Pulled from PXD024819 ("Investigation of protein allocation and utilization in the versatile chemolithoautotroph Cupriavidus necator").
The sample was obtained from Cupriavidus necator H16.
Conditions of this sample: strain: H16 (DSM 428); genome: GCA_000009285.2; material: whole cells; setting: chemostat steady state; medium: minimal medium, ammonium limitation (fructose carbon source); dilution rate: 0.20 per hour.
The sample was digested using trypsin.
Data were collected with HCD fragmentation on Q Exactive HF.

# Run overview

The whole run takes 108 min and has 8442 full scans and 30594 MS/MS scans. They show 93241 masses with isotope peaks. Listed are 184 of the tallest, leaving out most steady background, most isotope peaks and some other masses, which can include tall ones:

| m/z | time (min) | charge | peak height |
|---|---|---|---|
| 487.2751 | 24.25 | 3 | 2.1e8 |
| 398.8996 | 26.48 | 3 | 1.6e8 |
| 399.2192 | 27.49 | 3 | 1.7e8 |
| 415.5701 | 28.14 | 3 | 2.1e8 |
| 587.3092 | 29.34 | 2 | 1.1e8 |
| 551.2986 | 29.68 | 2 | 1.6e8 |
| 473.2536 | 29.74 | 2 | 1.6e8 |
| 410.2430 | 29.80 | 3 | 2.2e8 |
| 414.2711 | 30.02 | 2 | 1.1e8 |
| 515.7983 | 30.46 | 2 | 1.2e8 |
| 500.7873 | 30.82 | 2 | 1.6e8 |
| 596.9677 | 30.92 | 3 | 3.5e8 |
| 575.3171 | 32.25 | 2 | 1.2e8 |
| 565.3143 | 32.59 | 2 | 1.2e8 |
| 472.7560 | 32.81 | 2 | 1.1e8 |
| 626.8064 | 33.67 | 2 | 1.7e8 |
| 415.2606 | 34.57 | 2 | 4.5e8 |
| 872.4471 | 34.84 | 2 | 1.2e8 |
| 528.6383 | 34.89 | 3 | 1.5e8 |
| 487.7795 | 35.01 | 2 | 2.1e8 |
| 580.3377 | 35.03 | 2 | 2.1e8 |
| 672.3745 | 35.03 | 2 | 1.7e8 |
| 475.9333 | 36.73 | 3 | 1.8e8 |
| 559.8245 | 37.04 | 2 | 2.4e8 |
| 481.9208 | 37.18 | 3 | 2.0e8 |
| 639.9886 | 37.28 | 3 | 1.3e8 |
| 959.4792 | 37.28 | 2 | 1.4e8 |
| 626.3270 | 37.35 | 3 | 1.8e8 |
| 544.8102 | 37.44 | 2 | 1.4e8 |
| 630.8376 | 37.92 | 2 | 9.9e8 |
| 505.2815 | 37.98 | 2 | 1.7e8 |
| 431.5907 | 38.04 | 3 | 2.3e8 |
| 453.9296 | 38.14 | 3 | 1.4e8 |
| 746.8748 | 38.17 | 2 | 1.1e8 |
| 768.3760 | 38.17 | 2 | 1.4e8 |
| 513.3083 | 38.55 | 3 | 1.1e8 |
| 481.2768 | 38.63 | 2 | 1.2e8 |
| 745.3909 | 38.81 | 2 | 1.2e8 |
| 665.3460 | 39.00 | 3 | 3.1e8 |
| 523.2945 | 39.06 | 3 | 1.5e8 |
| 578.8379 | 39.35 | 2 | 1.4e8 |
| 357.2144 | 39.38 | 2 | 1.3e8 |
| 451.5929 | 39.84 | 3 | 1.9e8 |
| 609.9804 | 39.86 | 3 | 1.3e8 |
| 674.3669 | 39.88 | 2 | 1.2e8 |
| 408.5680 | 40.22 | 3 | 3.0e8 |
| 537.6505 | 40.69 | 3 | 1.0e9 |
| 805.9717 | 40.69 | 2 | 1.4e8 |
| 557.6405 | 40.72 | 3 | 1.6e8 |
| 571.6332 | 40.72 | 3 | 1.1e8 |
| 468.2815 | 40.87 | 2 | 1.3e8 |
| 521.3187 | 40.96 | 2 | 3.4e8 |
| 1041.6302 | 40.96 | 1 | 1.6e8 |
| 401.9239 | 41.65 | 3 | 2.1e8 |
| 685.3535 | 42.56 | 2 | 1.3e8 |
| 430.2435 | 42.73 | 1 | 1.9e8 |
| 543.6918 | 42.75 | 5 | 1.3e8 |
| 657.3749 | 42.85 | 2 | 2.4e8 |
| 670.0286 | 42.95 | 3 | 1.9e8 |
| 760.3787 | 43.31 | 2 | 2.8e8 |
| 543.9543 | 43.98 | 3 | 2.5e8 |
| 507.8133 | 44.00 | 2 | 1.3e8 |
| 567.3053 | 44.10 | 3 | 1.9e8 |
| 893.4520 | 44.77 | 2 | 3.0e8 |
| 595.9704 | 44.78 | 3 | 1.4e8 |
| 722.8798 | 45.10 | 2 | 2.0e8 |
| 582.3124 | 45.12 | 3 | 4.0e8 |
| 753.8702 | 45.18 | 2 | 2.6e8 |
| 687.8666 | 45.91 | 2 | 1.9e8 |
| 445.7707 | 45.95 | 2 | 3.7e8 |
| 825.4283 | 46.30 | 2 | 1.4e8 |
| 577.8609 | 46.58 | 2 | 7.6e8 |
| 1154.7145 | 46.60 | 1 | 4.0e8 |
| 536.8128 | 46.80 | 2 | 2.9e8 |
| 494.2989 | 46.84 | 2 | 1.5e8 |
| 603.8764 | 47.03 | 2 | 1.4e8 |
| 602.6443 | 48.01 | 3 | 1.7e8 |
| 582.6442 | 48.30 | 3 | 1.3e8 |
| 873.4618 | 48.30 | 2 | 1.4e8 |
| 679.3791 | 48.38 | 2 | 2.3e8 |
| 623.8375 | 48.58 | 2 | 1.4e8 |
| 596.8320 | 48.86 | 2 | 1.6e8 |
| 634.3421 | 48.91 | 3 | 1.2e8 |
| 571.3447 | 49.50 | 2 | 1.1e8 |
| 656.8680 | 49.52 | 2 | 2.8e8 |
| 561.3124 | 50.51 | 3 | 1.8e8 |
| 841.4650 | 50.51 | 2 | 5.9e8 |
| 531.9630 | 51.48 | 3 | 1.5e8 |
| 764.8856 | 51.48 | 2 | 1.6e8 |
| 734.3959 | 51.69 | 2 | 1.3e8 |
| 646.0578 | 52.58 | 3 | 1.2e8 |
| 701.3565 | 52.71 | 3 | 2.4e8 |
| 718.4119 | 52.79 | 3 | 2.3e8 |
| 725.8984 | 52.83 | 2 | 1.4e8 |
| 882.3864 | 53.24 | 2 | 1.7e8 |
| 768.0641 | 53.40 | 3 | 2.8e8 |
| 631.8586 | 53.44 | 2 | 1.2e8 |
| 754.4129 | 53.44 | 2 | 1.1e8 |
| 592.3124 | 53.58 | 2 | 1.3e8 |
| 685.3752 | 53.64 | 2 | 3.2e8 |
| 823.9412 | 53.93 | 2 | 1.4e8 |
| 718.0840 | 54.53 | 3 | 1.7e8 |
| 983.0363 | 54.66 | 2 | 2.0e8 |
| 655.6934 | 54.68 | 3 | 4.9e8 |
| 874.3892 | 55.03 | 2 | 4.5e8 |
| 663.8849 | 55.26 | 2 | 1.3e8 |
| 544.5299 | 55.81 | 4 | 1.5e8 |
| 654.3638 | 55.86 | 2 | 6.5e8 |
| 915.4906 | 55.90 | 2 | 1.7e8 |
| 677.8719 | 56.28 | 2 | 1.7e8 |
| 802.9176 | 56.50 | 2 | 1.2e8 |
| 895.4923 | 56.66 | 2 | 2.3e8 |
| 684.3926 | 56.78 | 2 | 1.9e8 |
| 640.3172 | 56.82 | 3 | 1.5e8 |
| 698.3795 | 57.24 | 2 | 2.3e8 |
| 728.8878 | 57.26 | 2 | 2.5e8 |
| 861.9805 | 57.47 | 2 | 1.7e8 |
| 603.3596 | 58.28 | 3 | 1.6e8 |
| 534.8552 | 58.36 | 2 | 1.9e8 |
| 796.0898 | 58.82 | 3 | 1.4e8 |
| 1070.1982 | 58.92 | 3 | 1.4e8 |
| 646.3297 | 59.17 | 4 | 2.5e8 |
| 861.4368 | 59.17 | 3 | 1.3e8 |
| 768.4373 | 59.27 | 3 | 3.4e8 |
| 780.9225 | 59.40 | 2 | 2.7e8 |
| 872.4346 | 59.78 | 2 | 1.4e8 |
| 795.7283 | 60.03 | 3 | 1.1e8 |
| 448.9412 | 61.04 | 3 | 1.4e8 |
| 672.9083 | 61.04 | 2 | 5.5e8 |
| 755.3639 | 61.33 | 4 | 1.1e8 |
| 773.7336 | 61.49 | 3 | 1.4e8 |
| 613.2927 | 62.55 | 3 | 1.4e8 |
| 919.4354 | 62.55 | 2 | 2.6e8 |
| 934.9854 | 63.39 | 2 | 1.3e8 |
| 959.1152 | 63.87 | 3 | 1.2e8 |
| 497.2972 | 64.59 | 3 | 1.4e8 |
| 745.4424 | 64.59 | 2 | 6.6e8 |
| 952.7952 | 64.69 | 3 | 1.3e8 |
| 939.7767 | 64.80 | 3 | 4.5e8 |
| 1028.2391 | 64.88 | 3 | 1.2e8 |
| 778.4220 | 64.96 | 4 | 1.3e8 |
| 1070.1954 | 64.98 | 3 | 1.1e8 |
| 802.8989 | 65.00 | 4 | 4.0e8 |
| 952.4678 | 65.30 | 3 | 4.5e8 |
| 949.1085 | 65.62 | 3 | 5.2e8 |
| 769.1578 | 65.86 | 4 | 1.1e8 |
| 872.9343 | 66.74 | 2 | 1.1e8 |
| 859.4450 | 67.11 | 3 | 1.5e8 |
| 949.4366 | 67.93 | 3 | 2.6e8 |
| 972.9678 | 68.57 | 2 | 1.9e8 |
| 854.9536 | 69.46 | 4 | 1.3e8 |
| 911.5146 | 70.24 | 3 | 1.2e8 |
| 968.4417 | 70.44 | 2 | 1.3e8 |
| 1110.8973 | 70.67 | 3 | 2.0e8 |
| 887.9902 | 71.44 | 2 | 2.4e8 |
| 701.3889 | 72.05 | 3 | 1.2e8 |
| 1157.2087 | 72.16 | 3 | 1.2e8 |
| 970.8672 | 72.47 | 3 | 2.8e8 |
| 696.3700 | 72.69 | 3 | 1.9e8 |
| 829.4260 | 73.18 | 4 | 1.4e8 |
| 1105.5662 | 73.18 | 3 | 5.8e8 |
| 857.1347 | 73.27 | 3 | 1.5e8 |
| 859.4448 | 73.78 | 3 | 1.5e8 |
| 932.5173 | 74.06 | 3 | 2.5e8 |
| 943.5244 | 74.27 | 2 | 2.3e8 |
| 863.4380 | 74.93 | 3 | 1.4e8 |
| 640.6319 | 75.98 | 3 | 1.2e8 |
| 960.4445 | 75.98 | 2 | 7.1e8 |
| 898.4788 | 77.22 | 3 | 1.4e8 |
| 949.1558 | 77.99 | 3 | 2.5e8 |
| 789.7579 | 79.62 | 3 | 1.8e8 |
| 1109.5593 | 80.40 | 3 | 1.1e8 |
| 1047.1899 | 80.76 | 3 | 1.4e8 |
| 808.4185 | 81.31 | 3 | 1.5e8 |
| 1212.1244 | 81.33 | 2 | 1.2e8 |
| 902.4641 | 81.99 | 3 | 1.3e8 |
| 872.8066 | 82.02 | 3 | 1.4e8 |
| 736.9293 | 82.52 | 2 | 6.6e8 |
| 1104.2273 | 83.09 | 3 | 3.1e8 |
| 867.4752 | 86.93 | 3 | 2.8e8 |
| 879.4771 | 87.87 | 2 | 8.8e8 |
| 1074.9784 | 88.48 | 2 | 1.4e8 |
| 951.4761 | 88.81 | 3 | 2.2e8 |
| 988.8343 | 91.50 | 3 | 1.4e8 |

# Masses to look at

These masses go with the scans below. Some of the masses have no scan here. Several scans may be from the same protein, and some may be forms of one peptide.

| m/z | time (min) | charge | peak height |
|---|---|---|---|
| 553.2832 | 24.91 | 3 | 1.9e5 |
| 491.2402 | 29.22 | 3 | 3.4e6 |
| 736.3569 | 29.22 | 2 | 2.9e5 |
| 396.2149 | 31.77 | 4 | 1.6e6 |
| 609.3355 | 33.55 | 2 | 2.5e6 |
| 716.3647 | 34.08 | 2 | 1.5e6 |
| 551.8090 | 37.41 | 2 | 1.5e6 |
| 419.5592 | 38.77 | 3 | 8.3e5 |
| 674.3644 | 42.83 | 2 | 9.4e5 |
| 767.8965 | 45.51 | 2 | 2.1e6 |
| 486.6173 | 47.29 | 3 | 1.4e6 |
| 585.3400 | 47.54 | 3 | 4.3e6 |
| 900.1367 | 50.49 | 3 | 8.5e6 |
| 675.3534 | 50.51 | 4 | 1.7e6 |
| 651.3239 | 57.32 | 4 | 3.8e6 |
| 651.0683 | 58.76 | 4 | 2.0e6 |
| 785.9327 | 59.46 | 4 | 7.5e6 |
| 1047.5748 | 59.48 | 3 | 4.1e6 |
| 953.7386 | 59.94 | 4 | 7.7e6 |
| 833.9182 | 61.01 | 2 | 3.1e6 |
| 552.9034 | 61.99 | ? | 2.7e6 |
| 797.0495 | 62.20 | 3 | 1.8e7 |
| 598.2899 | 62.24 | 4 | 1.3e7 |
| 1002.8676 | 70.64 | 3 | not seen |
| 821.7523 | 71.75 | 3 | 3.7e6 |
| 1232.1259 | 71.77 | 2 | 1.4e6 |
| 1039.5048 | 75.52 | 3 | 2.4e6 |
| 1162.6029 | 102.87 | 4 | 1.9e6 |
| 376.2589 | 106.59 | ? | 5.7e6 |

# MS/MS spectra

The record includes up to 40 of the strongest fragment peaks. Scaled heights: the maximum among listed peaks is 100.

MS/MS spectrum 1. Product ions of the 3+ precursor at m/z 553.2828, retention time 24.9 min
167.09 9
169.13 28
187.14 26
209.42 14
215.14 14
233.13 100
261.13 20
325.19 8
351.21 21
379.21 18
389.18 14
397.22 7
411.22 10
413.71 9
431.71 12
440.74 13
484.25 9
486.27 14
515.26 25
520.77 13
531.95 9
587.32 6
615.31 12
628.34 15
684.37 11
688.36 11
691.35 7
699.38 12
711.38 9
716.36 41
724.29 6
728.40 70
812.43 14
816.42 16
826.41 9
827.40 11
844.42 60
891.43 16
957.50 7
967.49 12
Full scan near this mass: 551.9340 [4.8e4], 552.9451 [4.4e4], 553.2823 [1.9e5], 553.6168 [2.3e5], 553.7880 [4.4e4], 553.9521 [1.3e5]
Assignment: RSAAEIAM(+15.99)TELHAGGK - fairly high
Fragment annotation: 515.26: b5, 531.95: parent-CH4SO^3, 628.34: b6, 699.38: b7, 711.38: y7, 812.43: y8

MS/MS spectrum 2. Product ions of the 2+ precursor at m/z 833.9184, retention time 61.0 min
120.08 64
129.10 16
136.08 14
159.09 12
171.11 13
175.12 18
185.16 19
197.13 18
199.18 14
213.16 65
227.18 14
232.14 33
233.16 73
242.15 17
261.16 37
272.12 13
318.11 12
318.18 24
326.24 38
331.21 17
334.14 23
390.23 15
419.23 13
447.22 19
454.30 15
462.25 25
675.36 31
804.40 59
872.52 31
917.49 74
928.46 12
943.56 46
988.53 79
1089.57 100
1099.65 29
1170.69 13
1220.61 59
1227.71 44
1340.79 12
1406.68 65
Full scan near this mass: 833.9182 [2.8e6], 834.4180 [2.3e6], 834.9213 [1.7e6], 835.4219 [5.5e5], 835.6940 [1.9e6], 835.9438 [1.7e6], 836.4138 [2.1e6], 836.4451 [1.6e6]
Assignment: LFGEMTALENVMVGR - high
Fragment annotation: 120.08: Imm-F, 175.12: y1, 232.14: y2, 233.16: a2, 261.16: b2, 318.11: GEM internal, 318.18: b3, 331.21: y3, 334.14: FGE internal, 419.23: a4, 447.22: b4, 462.25: y4, 675.36: y6, 804.40: y7, 917.49: y8, 988.53: y9, 1089.57: y10, 1220.61: y11, 1406.68: y13

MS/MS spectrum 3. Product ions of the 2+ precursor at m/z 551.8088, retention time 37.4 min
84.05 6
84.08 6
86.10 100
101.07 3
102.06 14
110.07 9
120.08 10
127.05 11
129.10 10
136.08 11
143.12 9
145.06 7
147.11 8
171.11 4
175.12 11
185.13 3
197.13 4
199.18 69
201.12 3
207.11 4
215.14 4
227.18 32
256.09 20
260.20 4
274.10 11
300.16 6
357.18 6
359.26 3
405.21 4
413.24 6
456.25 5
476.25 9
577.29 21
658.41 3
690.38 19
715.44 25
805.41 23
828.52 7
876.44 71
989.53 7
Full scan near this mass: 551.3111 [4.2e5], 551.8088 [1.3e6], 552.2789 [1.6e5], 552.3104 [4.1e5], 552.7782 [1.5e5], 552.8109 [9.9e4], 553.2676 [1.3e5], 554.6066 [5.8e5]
Assignment: LLADLTATER - high
Fragment annotation: 84.05: Imm-E-H2O, 86.10: Imm-L/I, 102.06: Imm-E, 175.12: y1, 185.13: LA internal, 197.13: LT-H2O internal, 199.18: a2, 215.14: LT internal, 227.18: b2, 300.16: LAD internal, 405.21: y3, 413.24: b4, 476.25: y4, 577.29: y5, 690.38: y6, 805.41: y7, 876.44: y8, 989.53: y9
Probable co-eluting peptide: GSEIGAEVVLK, charge 2, m/z 551.31; its peaks: 145.06: b2, 147.11: y1, 260.20: y2, 274.10: b3, 359.26: y3, 658.41: y6, 715.44: y7, 828.52: y8

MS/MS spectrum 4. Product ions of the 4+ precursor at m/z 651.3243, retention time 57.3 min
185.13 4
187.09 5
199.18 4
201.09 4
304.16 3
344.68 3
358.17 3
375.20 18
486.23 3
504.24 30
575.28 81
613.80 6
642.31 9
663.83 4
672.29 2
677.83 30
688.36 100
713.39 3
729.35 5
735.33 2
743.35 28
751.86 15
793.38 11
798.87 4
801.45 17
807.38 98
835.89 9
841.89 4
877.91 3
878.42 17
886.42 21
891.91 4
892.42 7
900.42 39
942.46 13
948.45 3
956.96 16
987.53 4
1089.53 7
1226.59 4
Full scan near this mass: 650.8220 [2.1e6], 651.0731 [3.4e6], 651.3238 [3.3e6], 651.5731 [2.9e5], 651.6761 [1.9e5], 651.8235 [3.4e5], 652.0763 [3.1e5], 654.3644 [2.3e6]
Assignment: LRDQTVNDFHGAMQWLLAEAER with an M+2 precursor - high
Fragment annotation: 185.13: LA internal, 201.09: AE internal, 304.16: y2, 344.68: y6^2, 358.17: y3-NH3, 375.20: y3, 486.23: y4-H2O, 504.24: y4, 575.28: y5, 613.80: b10^2, 642.31: b11^2, 677.83: b12^2, 688.36: y6, 713.39: b6, 743.35: b13^2, 801.45: y7, 807.38: b14^2, 878.42: y15-H2O^2, 891.91: b15-NH3^2, 900.42: b15^2, 942.46: b8, 948.45: b16-NH3^2, 956.96: b16^2, 987.53: y8, 1089.53: b9, 1226.59: b10

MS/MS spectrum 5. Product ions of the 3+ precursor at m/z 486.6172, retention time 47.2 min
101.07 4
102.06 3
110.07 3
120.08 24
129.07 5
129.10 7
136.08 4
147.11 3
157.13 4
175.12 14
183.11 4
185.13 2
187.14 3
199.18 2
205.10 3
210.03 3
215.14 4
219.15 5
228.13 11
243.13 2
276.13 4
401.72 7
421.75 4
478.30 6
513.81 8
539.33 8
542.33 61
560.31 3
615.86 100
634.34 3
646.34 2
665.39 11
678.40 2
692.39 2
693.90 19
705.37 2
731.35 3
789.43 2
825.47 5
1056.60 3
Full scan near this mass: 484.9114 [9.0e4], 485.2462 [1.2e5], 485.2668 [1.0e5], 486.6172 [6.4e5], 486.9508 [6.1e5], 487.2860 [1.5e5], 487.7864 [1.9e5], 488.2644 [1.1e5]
Assignment: AGVFGAIFRPPAVR - high
Fragment annotation: 101.07: a2, 120.08: Imm-F, 129.07: b2, 157.13: AI-CO internal, 175.12: y1, 185.13: AI internal, 205.10: FG internal, 228.13: b3, 276.13: FGA internal, 421.75: y7^2, 478.30: y8^2, 513.81: y9^2, 539.33: y5, 542.33: y10^2, 615.86: y11^2, 665.39: y12^2, 678.40: y6-NH3, 693.90: y13^2, 825.47: y7-NH3

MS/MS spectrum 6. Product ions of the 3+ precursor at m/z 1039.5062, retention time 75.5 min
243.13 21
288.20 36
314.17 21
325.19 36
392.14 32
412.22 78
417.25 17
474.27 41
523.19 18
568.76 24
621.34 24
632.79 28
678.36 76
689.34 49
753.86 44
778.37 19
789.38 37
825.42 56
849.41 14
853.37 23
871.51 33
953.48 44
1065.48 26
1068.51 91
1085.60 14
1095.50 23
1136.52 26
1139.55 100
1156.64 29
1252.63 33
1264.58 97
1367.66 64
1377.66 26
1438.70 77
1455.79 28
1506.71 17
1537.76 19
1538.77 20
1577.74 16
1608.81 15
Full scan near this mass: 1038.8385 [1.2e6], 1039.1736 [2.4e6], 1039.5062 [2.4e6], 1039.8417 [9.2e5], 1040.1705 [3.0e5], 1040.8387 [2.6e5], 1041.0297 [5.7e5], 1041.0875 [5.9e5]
Assignment: HIADHYVVM(+15.99)SRGEVVARGAGASMEQDGVR with an M+3 precursor - very low / HIADHYVVMSRGEVVARGAGASM(+15.99)EQDGVR with an M+3 precursor - very low
Same sequence; the site is what is uncertain.
Fragment annotation, taking the likeliest candidate: 1139.55: y22^2

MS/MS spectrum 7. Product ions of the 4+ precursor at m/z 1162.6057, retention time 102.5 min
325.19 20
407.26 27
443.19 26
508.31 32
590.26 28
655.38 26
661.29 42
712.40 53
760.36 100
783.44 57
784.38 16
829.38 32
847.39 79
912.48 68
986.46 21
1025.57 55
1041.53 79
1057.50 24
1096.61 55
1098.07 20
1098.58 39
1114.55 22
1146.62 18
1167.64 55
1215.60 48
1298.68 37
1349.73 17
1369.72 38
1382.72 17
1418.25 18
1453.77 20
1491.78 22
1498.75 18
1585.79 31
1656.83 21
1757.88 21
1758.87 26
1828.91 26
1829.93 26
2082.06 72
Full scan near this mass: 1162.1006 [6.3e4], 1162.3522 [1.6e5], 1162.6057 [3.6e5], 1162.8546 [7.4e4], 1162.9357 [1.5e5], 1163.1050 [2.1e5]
Assignment: not identified

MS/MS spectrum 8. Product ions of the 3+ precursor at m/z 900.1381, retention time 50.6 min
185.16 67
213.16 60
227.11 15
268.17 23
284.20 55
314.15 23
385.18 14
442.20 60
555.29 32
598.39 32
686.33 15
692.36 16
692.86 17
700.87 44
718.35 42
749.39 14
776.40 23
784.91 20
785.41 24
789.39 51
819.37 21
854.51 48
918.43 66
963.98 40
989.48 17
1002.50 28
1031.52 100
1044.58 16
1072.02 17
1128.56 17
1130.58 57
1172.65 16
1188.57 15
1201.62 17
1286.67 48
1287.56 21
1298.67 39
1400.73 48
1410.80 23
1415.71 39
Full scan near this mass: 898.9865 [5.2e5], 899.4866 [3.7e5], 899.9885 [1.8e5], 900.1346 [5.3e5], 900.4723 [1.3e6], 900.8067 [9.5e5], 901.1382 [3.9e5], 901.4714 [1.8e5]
Assignment: VIAQGLPHEVQNNPAVIEAYLGASAH - high
Fragment annotation: 185.16: a2, 213.16: b2, 227.11: y2, 268.17: GLP internal, 284.20: b3, 314.15: y3, 385.18: y4, 442.20: y5, 555.29: y6, 692.36: b13-NH3^2, 692.86: b13-NH3^2 isotope, 700.87: b13^2, 718.35: y7, 749.39: b14^2, 776.40: b15-NH3^2, 784.91: b15^2, 785.41: b15^2 isotope, 789.39: y8, 918.43: y9, 1031.52: y10, 1044.58: b10, 1130.58: y11, 1201.62: y12, 1286.67: b12, 1298.67: y13, 1400.73: b13

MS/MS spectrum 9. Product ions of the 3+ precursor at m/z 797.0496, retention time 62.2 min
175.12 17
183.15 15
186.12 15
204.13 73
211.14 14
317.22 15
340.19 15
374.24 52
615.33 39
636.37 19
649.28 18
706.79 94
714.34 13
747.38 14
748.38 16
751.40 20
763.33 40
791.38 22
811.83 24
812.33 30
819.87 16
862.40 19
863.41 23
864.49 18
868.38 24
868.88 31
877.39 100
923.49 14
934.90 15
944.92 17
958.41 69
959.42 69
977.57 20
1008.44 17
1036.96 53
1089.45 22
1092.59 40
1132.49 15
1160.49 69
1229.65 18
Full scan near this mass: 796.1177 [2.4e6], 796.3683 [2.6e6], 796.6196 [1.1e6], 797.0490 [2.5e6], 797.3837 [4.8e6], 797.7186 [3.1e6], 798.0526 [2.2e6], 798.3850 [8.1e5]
Assignment: REEEGIEDMAHDLLDYVGIGK - high
Fragment annotation: 186.12: y2-H2O, 204.13: y2, 317.22: y3, 374.24: y4, 615.33: y11^2, 636.37: y6, 649.28: b11^2, 706.79: b12^2, 714.34: b6, 751.40: y7, 763.33: b13^2, 791.38: parent-NH3^3, 819.87: b14^2, 868.38: b15-H2O^2, 868.88: b15-NH3^2, 877.39: b15^2, 958.41: b8, 959.42: b8 isotope, 977.57: y9, 1008.44: b17^2, 1036.96: b18^2, 1089.45: b9, 1092.59: y10, 1132.49: a10, 1160.49: b10, 1229.65: y11

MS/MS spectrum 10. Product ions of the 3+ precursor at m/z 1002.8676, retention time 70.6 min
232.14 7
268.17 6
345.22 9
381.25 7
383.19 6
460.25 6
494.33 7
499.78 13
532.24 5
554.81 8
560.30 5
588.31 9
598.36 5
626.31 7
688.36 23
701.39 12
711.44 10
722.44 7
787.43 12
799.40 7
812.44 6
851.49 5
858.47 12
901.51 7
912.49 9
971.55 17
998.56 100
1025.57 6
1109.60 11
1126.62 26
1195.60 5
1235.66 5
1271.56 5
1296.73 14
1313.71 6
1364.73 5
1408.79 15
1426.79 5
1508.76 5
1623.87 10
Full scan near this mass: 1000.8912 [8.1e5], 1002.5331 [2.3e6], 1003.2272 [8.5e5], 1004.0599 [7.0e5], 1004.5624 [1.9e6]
Assignment: ALMSEPGLLILDEPTEGIQPSIIQDIGR with an M+1 precursor - high
Fragment annotation: 232.14: y2, 268.17: PGL internal, 345.22: y3, 381.25: PGLL internal, 460.25: y4, 494.33: PGLLI internal, 499.78: y9^2, 532.24: b5, 554.81: y10-H2O^2, 588.31: y5, 626.31: PTEGIQ internal, 701.39: y6, 799.40: b8, 812.44: y15^2, 901.51: y8, 912.49: b9, 998.56: y9, 1025.57: b10, 1109.60: y10-NH3, 1126.62: y10, 1235.66: b12-H2O, 1296.73: y12, 1623.87: y15

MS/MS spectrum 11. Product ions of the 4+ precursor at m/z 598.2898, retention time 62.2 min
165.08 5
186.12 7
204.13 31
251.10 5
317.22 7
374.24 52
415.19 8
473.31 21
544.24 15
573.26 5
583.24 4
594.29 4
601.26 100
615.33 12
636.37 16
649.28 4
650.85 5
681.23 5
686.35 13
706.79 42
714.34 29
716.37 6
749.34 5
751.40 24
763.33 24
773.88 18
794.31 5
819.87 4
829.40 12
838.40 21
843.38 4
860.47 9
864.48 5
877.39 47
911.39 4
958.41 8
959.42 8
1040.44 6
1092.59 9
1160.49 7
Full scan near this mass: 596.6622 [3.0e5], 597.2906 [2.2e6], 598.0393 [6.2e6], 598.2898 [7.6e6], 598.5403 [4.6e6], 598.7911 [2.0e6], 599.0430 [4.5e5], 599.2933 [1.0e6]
Assignment: REEEGIEDMAHDLLDYVGIGK with an M+1 precursor - high
Fragment annotation: 186.12: y2-H2O, 204.13: y2, 317.22: y3, 374.24: y4, 415.19: b3, 473.31: y5, 544.24: b4, 573.26: a5, 583.24: b5-H2O, 601.26: b5, 615.33: y11^2, 636.37: y6, 649.28: b11^2, 650.85: y12^2, 686.35: a6, 706.79: b12^2, 714.34: b6, 716.37: y13^2, 751.40: y7, 763.33: b13^2, 773.88: y14^2, 819.87: b14^2, 829.40: y15-H2O^2, 838.40: y15^2, 843.38: b7, 864.48: y8, 877.39: b15^2, 958.41: b8, 959.42: b8 isotope, 1092.59: y10, 1160.49: b10

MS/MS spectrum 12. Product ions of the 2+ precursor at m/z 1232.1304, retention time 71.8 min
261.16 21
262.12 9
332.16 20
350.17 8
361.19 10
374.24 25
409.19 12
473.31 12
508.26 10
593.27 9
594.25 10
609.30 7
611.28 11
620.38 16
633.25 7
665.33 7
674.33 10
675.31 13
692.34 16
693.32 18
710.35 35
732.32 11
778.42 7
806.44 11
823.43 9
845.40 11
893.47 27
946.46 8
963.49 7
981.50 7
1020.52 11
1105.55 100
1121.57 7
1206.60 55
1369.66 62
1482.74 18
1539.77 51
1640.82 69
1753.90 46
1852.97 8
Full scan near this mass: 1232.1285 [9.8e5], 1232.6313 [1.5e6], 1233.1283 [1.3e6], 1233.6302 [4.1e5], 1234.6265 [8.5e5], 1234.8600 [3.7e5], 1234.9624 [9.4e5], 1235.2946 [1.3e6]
Assignment: TTFFNVITGLYTPDSGEFVLGGK - high
Fragment annotation: 261.16: y3, 262.12: FN internal, 332.16: b3-H2O, 350.17: b3, 361.19: FNV internal, 374.24: y4, 409.19: FFN internal, 473.31: y5, 508.26: FFNV internal, 593.27: b5-H2O, 594.25: b5-NH3, 611.28: b5, 620.38: y6, 633.25: PDSGEF internal, 692.34: b6-H2O, 693.32: b6-NH3, 710.35: b6, 806.44: y8, 823.43: b7, 893.47: y9, 963.49: b9-H2O, 981.50: b9, 1105.55: y11, 1206.60: y12, 1369.66: y13, 1482.74: y14, 1539.77: y15, 1640.82: y16, 1753.90: y17, 1852.97: y18

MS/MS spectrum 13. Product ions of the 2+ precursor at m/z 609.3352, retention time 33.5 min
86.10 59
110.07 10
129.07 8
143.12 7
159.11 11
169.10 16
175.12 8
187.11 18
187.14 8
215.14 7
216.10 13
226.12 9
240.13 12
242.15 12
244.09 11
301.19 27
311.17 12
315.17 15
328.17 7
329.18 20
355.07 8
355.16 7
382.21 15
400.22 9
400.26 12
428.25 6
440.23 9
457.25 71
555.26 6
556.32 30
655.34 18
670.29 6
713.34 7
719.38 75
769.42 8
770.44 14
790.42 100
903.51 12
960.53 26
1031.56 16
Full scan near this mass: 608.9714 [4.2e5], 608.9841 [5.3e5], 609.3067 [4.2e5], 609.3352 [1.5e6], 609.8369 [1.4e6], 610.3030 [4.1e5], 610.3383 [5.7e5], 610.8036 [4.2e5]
Assignment: VSAGLAYVPQGR - high
Fragment annotation: 86.10: Imm-L/I, 129.07: AG internal, 159.11: a2, 169.10: b2-H2O, 175.12: y1, 187.11: b2, 216.10: SAG internal, 226.12: PQ internal, 240.13: b3-H2O, 242.15: AGL internal, 315.17: b4, 329.18: SAGL internal, 382.21: VPQG internal, 400.26: a5, 428.25: b5, 440.23: y4-NH3, 457.25: y4, 556.32: y5, 719.38: y6, 790.42: y7, 903.51: y8, 960.53: y9, 1031.56: y10

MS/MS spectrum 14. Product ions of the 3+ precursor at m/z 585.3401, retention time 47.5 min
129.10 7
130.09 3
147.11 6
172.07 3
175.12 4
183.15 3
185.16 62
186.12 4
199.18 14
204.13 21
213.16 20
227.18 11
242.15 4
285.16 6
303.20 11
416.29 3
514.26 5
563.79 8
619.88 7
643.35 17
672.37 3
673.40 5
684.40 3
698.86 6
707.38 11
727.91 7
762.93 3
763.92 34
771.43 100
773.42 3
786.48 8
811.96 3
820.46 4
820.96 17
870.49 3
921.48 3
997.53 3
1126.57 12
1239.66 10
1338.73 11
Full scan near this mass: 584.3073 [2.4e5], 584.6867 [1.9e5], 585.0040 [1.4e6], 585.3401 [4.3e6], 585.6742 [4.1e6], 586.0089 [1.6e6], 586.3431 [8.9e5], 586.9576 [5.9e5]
Assignment: LVSSEVRLPVEELVGK - high
Fragment annotation: 129.10: y1-H2O, 130.09: y1-NH3, 147.11: y1, 185.16: a2, 186.12: y2-H2O, 204.13: y2, 213.16: b2, 303.20: y3, 416.29: y4, 619.88: y11^2, 684.40: y12^2, 727.91: y13^2, 771.43: b7, 811.96: y15-H2O^2, 820.96: y15^2, 870.49: y8, 1338.73: b12

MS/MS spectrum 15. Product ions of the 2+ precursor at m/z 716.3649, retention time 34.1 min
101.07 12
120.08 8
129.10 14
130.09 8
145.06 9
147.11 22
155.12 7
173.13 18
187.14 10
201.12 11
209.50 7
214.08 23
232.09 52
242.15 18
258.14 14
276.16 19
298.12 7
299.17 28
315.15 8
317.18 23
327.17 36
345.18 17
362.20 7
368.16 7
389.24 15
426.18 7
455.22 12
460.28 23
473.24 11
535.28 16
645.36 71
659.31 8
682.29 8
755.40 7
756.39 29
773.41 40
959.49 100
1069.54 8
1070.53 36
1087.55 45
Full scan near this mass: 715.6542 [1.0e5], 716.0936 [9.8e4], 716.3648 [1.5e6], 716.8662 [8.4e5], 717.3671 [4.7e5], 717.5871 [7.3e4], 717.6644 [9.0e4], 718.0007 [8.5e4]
Assignment: SGSIQWQGQALEK - high
Fragment annotation: 101.07: Imm-Q, 129.10: y1-H2O, 130.09: y1-NH3, 145.06: b2, 147.11: y1, 173.13: SI-CO internal, 201.12: SI internal, 214.08: b3-H2O, 232.09: b3, 242.15: IQ internal, 258.14: y2-H2O, 276.16: y2, 315.15: QW internal, 317.18: a4, 327.17: b4-H2O, 345.18: b4, 389.24: y3, 455.22: b5-H2O, 460.28: y4, 473.24: b5, 535.28: y9-H2O^2, 645.36: y6, 659.31: b6, 755.40: y7-H2O, 756.39: y7-NH3, 773.41: y7, 959.49: y8, 1069.54: y9-H2O, 1070.53: y9-NH3, 1087.55: y9

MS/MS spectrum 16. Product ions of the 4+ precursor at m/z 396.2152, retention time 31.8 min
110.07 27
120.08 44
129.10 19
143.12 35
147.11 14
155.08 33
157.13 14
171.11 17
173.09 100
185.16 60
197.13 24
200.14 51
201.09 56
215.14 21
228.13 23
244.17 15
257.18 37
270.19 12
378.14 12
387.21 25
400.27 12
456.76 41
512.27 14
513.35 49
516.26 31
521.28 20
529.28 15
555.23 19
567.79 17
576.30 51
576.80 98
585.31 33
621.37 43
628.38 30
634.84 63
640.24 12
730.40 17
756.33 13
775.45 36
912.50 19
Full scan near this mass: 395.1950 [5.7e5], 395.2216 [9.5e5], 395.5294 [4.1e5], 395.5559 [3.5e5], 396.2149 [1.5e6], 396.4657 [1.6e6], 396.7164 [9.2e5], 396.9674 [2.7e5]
Assignment: ALEDQLGTRLFYR - very low
Fragment annotation: 120.08: Imm-F, 157.13: a2, 456.76: y7^2, 634.84: y10^2, 912.50: y7

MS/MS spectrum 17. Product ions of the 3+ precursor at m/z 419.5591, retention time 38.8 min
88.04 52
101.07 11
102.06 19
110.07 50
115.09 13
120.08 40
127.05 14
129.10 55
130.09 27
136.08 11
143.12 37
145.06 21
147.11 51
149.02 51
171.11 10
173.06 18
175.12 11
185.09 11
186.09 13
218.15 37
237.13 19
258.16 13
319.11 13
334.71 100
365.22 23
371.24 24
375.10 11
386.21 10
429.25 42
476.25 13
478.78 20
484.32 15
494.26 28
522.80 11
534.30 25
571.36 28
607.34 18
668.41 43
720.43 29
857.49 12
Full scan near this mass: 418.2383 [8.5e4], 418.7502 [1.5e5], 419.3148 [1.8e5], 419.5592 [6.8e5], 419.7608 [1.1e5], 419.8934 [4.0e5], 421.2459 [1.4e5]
Assignment: DGQVHLIEFAK - high
Fragment annotation: 88.04: a1, 101.07: Imm-Q, 102.06: Imm-E, 110.07: Imm-H, 120.08: Imm-F, 129.10: y1-H2O, 130.09: y1-NH3, 145.06: a2, 147.11: y1, 173.06: b2, 186.09: GQ internal, 218.15: y2, 237.13: VH internal, 365.22: y3, 429.25: y7^2, 476.25: y4-H2O, 478.78: y8^2, 494.26: y4, 534.30: y9-NH3^2, 607.34: y5, 720.43: y6, 857.49: y7

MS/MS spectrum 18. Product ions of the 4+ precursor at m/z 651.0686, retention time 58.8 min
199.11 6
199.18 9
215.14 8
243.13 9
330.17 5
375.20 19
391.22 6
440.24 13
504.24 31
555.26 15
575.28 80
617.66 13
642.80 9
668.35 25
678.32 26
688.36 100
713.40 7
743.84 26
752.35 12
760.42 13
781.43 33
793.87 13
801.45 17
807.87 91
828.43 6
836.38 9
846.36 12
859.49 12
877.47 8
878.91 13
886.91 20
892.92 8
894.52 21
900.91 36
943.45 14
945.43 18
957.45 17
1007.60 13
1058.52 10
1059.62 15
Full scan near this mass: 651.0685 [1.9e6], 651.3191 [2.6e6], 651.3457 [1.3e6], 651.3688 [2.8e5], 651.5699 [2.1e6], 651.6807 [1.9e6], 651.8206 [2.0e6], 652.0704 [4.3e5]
Assignment: LRDQTVN(+0.98)DFHGAMQWLLAEAER - high
Fragment annotation: 375.20: y3, 504.24: y4, 575.28: y5, 642.80: b11^2, 678.32: b12^2, 688.36: y6, 713.40: b6, 743.84: b13^2, 801.45: y7, 807.87: b14^2, 828.43: b7, 878.91: y15-NH3^2, 900.91: b15^2, 943.45: b8, 957.45: b16^2

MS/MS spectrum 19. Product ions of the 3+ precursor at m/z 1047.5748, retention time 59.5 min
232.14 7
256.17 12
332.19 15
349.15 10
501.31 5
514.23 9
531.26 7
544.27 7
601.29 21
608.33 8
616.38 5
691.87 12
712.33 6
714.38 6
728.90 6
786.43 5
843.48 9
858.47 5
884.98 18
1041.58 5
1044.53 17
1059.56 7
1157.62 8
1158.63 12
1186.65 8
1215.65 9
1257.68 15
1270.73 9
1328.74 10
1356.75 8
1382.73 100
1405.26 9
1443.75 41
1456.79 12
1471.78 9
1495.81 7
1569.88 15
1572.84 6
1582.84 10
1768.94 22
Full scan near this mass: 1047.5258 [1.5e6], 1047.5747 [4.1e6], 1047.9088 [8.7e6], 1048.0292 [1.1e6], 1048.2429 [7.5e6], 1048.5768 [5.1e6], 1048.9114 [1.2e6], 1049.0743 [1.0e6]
Assignment: RFGGLQALSEVGLQIKPGEIYGLIGPN(+0.98)GAGK - fairly high
Fragment annotation: 332.19: y4, 544.27: y6, 601.29: y7, 608.33: b12^2, 714.38: y8, 728.90: b14^2, 786.43: y16^2, 843.48: b8, 1041.58: y21^2, 1059.56: b10, 1158.63: b11, 1215.65: b12, 1270.73: b24^2, 1328.74: b13, 1405.26: b27^2, 1443.75: y15, 1456.79: b14, 1569.88: b15

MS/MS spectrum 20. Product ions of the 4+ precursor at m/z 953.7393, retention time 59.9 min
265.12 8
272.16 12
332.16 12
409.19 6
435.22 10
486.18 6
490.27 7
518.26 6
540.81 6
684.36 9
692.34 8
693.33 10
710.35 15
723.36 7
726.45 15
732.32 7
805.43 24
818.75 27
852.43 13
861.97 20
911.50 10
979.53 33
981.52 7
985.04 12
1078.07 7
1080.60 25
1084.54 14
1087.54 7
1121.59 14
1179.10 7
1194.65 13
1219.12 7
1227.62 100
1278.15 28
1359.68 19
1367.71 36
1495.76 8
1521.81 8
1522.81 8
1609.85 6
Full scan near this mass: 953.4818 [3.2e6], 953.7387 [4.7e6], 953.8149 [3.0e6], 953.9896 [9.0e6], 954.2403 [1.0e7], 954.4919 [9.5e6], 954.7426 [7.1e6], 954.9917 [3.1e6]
Assignment: TTFFNVITGLYTPDSGEFVLGGKPYQPTAVHEVAR - fairly high
Fragment annotation: 265.12: YT internal, 272.16: ITG internal, 332.16: b3-H2O, 409.19: FFN internal, 435.22: TGLY internal, 486.18: PDSGE internal, 490.27: y9^2, 684.36: y12^2, 692.34: b6-H2O, 693.33: b6-NH3, 710.35: b6, 805.43: y15^2, 818.75: y23^3, 852.43: y24^3, 861.97: y16^2, 911.50: y17^2, 979.53: y9, 985.04: y18^2, 1078.07: y20^2, 1121.59: y21^2, 1179.10: y22^2, 1219.12: y23-NH3^2, 1227.62: y23^2, 1278.15: y24^2, 1359.68: y25^2, 1367.71: y12, 1609.85: y15

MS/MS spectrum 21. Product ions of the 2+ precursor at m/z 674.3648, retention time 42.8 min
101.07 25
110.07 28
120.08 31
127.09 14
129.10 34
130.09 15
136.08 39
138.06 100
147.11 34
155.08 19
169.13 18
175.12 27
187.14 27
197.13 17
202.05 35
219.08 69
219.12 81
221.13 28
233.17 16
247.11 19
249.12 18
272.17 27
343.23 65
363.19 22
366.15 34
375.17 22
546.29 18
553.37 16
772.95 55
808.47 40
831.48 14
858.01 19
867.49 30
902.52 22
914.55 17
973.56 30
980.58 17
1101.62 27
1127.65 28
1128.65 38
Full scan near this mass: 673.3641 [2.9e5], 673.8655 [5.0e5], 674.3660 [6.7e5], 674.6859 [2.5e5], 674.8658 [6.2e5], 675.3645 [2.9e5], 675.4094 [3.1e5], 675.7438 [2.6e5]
Assignment: M(+15.99)VQAAIELISEK - high
Fragment annotation: 101.07: Imm-Q, 129.10: y1-H2O, 130.09: y1-NH3, 147.11: y1, 219.12: a2, 247.11: b2, 363.19: y3, 375.17: b3, 831.48: y7, 902.52: y8, 973.56: y9, 1101.62: y10
Probable co-eluting peptide: AM(+15.99)FIEANPIPVK, charge 2, m/z 673.36; its peaks: 219.08: b2, 343.23: y3, 366.15: b3, 553.37: y5, 867.49: y8, 980.58: y9, 1127.65: y10

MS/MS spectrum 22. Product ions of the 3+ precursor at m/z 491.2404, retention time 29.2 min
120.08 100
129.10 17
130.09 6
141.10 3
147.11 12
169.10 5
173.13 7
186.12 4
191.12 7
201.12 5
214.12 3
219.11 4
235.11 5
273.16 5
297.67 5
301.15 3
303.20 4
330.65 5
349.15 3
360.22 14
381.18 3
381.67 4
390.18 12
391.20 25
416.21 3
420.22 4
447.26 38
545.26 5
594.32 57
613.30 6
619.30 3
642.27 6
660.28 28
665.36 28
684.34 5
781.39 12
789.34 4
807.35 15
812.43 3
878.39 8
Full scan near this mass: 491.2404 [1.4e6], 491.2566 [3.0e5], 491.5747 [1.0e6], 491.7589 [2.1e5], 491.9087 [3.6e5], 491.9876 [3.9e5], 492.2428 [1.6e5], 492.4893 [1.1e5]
Assignment: TGKEEDFAFSGGVK - high
Fragment annotation: 120.08: Imm-F, 129.10: y1-H2O, 130.09: y1-NH3, 147.11: y1, 186.12: GK internal, 191.12: FA-CO internal, 214.12: GGV internal, 219.11: FA internal, 235.11: FS internal, 297.67: y6^2, 301.15: SGGV internal, 303.20: y3, 330.65: b6^2, 349.15: FSGG internal, 360.22: y4, 416.21: b4, 447.26: y5, 545.26: b5, 594.32: y6, 642.27: b6-H2O, 660.28: b6, 665.36: y7, 789.34: b7-H2O, 807.35: b7, 812.43: y8, 878.39: b8

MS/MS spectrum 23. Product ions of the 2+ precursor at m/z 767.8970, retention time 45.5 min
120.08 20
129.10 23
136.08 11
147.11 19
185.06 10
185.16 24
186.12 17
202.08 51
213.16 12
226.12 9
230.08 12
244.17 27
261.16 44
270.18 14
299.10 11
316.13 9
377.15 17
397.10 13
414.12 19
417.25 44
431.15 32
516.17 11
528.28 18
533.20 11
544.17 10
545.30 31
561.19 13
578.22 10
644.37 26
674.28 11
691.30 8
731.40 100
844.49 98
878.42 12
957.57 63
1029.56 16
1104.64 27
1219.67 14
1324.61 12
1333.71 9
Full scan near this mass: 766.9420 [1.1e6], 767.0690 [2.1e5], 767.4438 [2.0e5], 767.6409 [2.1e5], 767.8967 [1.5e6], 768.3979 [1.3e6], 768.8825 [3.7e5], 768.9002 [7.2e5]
Assignment: SNNDFLLSVQGVNK - high
Fragment annotation: 120.08: Imm-F, 129.10: y1-H2O, 147.11: y1, 185.06: b2-NH3, 202.08: b2, 230.08: ND internal, 261.16: y2, 299.10: b3-NH3, 316.13: b3, 377.15: NDF internal, 414.12: b4-NH3, 417.25: y4, 431.15: b4, 528.28: y5-NH3, 545.30: y5, 561.19: b5-NH3, 578.22: b5, 644.37: y6, 674.28: b6-NH3, 691.30: b6, 731.40: y7, 844.49: y8, 957.57: y9, 1104.64: y10, 1219.67: y11, 1333.71: y12

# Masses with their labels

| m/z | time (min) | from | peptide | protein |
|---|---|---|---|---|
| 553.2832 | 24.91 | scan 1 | RSAAEIAM(+15.99)TELHAGGK | gyrB |
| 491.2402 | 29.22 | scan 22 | TGKEEDFAFSGGVK | gyrB |
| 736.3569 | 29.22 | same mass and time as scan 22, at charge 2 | TGKEEDFAFSGGVK | gyrB |
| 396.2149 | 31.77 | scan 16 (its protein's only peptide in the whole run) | ALEDQLGTRLFYR (only a guess) | LysR family transcriptional regulator (A0A1K0IDQ5), if the peptide is right (rests on one peptide) |
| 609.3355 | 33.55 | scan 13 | VSAGLAYVPQGR | urtE |
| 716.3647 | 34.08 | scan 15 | SGSIQWQGQALEK | urtE |
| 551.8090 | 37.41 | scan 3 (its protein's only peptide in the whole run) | LLADLTATER | MarR family transcriptional regulator (A0AAE5ZAD0) (rests on one peptide) |
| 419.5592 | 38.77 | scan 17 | DGQVHLIEFAK | gyrB |
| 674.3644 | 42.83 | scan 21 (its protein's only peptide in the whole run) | M(+15.99)VQAAIELISEK | Transcriptional regulator, TetR/AcrR-family (Q0JZ88) (rests on one peptide) |
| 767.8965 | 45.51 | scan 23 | SNNDFLLSVQGVNK | livG2 |
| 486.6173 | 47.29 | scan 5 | AGVFGAIFRPPAVR | livG2 |
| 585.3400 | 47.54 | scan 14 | LVSSEVRLPVEELVGK | gyrB |
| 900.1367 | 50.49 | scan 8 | VIAQGLPHEVQNNPAVIEAYLGASAH | livG2 |
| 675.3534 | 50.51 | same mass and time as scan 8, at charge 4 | VIAQGLPHEVQNNPAVIEAYLGASAH | livG2 |
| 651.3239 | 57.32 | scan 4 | LRDQTVNDFHGAMQWLLAEAER with an M+2 precursor | gyrB |
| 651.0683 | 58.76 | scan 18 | LRDQTVN(+0.98)DFHGAMQWLLAEAER | gyrB |
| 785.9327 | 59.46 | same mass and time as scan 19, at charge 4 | RFGGLQALSEVGLQIKPGEIYGLIGPN(+0.98)GAGK | livG2 |
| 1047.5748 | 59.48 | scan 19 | RFGGLQALSEVGLQIKPGEIYGLIGPN(+0.98)GAGK | livG2 |
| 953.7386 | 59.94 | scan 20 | TTFFNVITGLYTPDSGEFVLGGKPYQPTAVHEVAR | livG2 |
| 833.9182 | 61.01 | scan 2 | LFGEMTALENVMVGR | livG2 |
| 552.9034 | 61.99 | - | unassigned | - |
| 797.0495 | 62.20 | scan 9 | REEEGIEDMAHDLLDYVGIGK | livG2 |
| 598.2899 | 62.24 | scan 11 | REEEGIEDMAHDLLDYVGIGK with an M+1 precursor | livG2 |
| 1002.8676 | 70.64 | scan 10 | ALMSEPGLLILDEPTEGIQPSIIQDIGR with an M+1 precursor | urtE |
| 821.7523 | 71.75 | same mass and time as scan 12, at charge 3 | TTFFNVITGLYTPDSGEFVLGGK | livG2 |
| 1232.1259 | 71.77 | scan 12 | TTFFNVITGLYTPDSGEFVLGGK | livG2 |
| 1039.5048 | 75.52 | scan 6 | HIADHYVVM(+15.99)SRGEVVARGAGASMEQDGVR with an M+3 precursor (only a guess) | urtE, if the peptide is right |
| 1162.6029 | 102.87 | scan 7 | unassigned | - |
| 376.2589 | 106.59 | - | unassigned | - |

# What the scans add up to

- Scans 1, 4, 14, 17, 18 and 22: 5 peptides of DNA gyrase subunit B (gyrB, Q0KFR6). These scans cover residues 100-115, 149-159, 238-251, 368-383 and 748-769 of its 841 residues.
- Scans 2, 5, 8, 9, 11, 12, 19, 20 and 23: 8 peptides of ABC transporter ATP-binding protein (livG2, Q0K7B9). These scans cover residues 2-81, 93-107, 113-147 and 233-258 of its 258 residues.
- Scans 10, 13 and 15: 3 peptides of ABC-type transporter, ATPase component: HAAT family (urtE, Q0KCQ1). These scans cover residues 55-67, 74-85 and 145-172 of its 230 residues. Scan 6 may belong here too.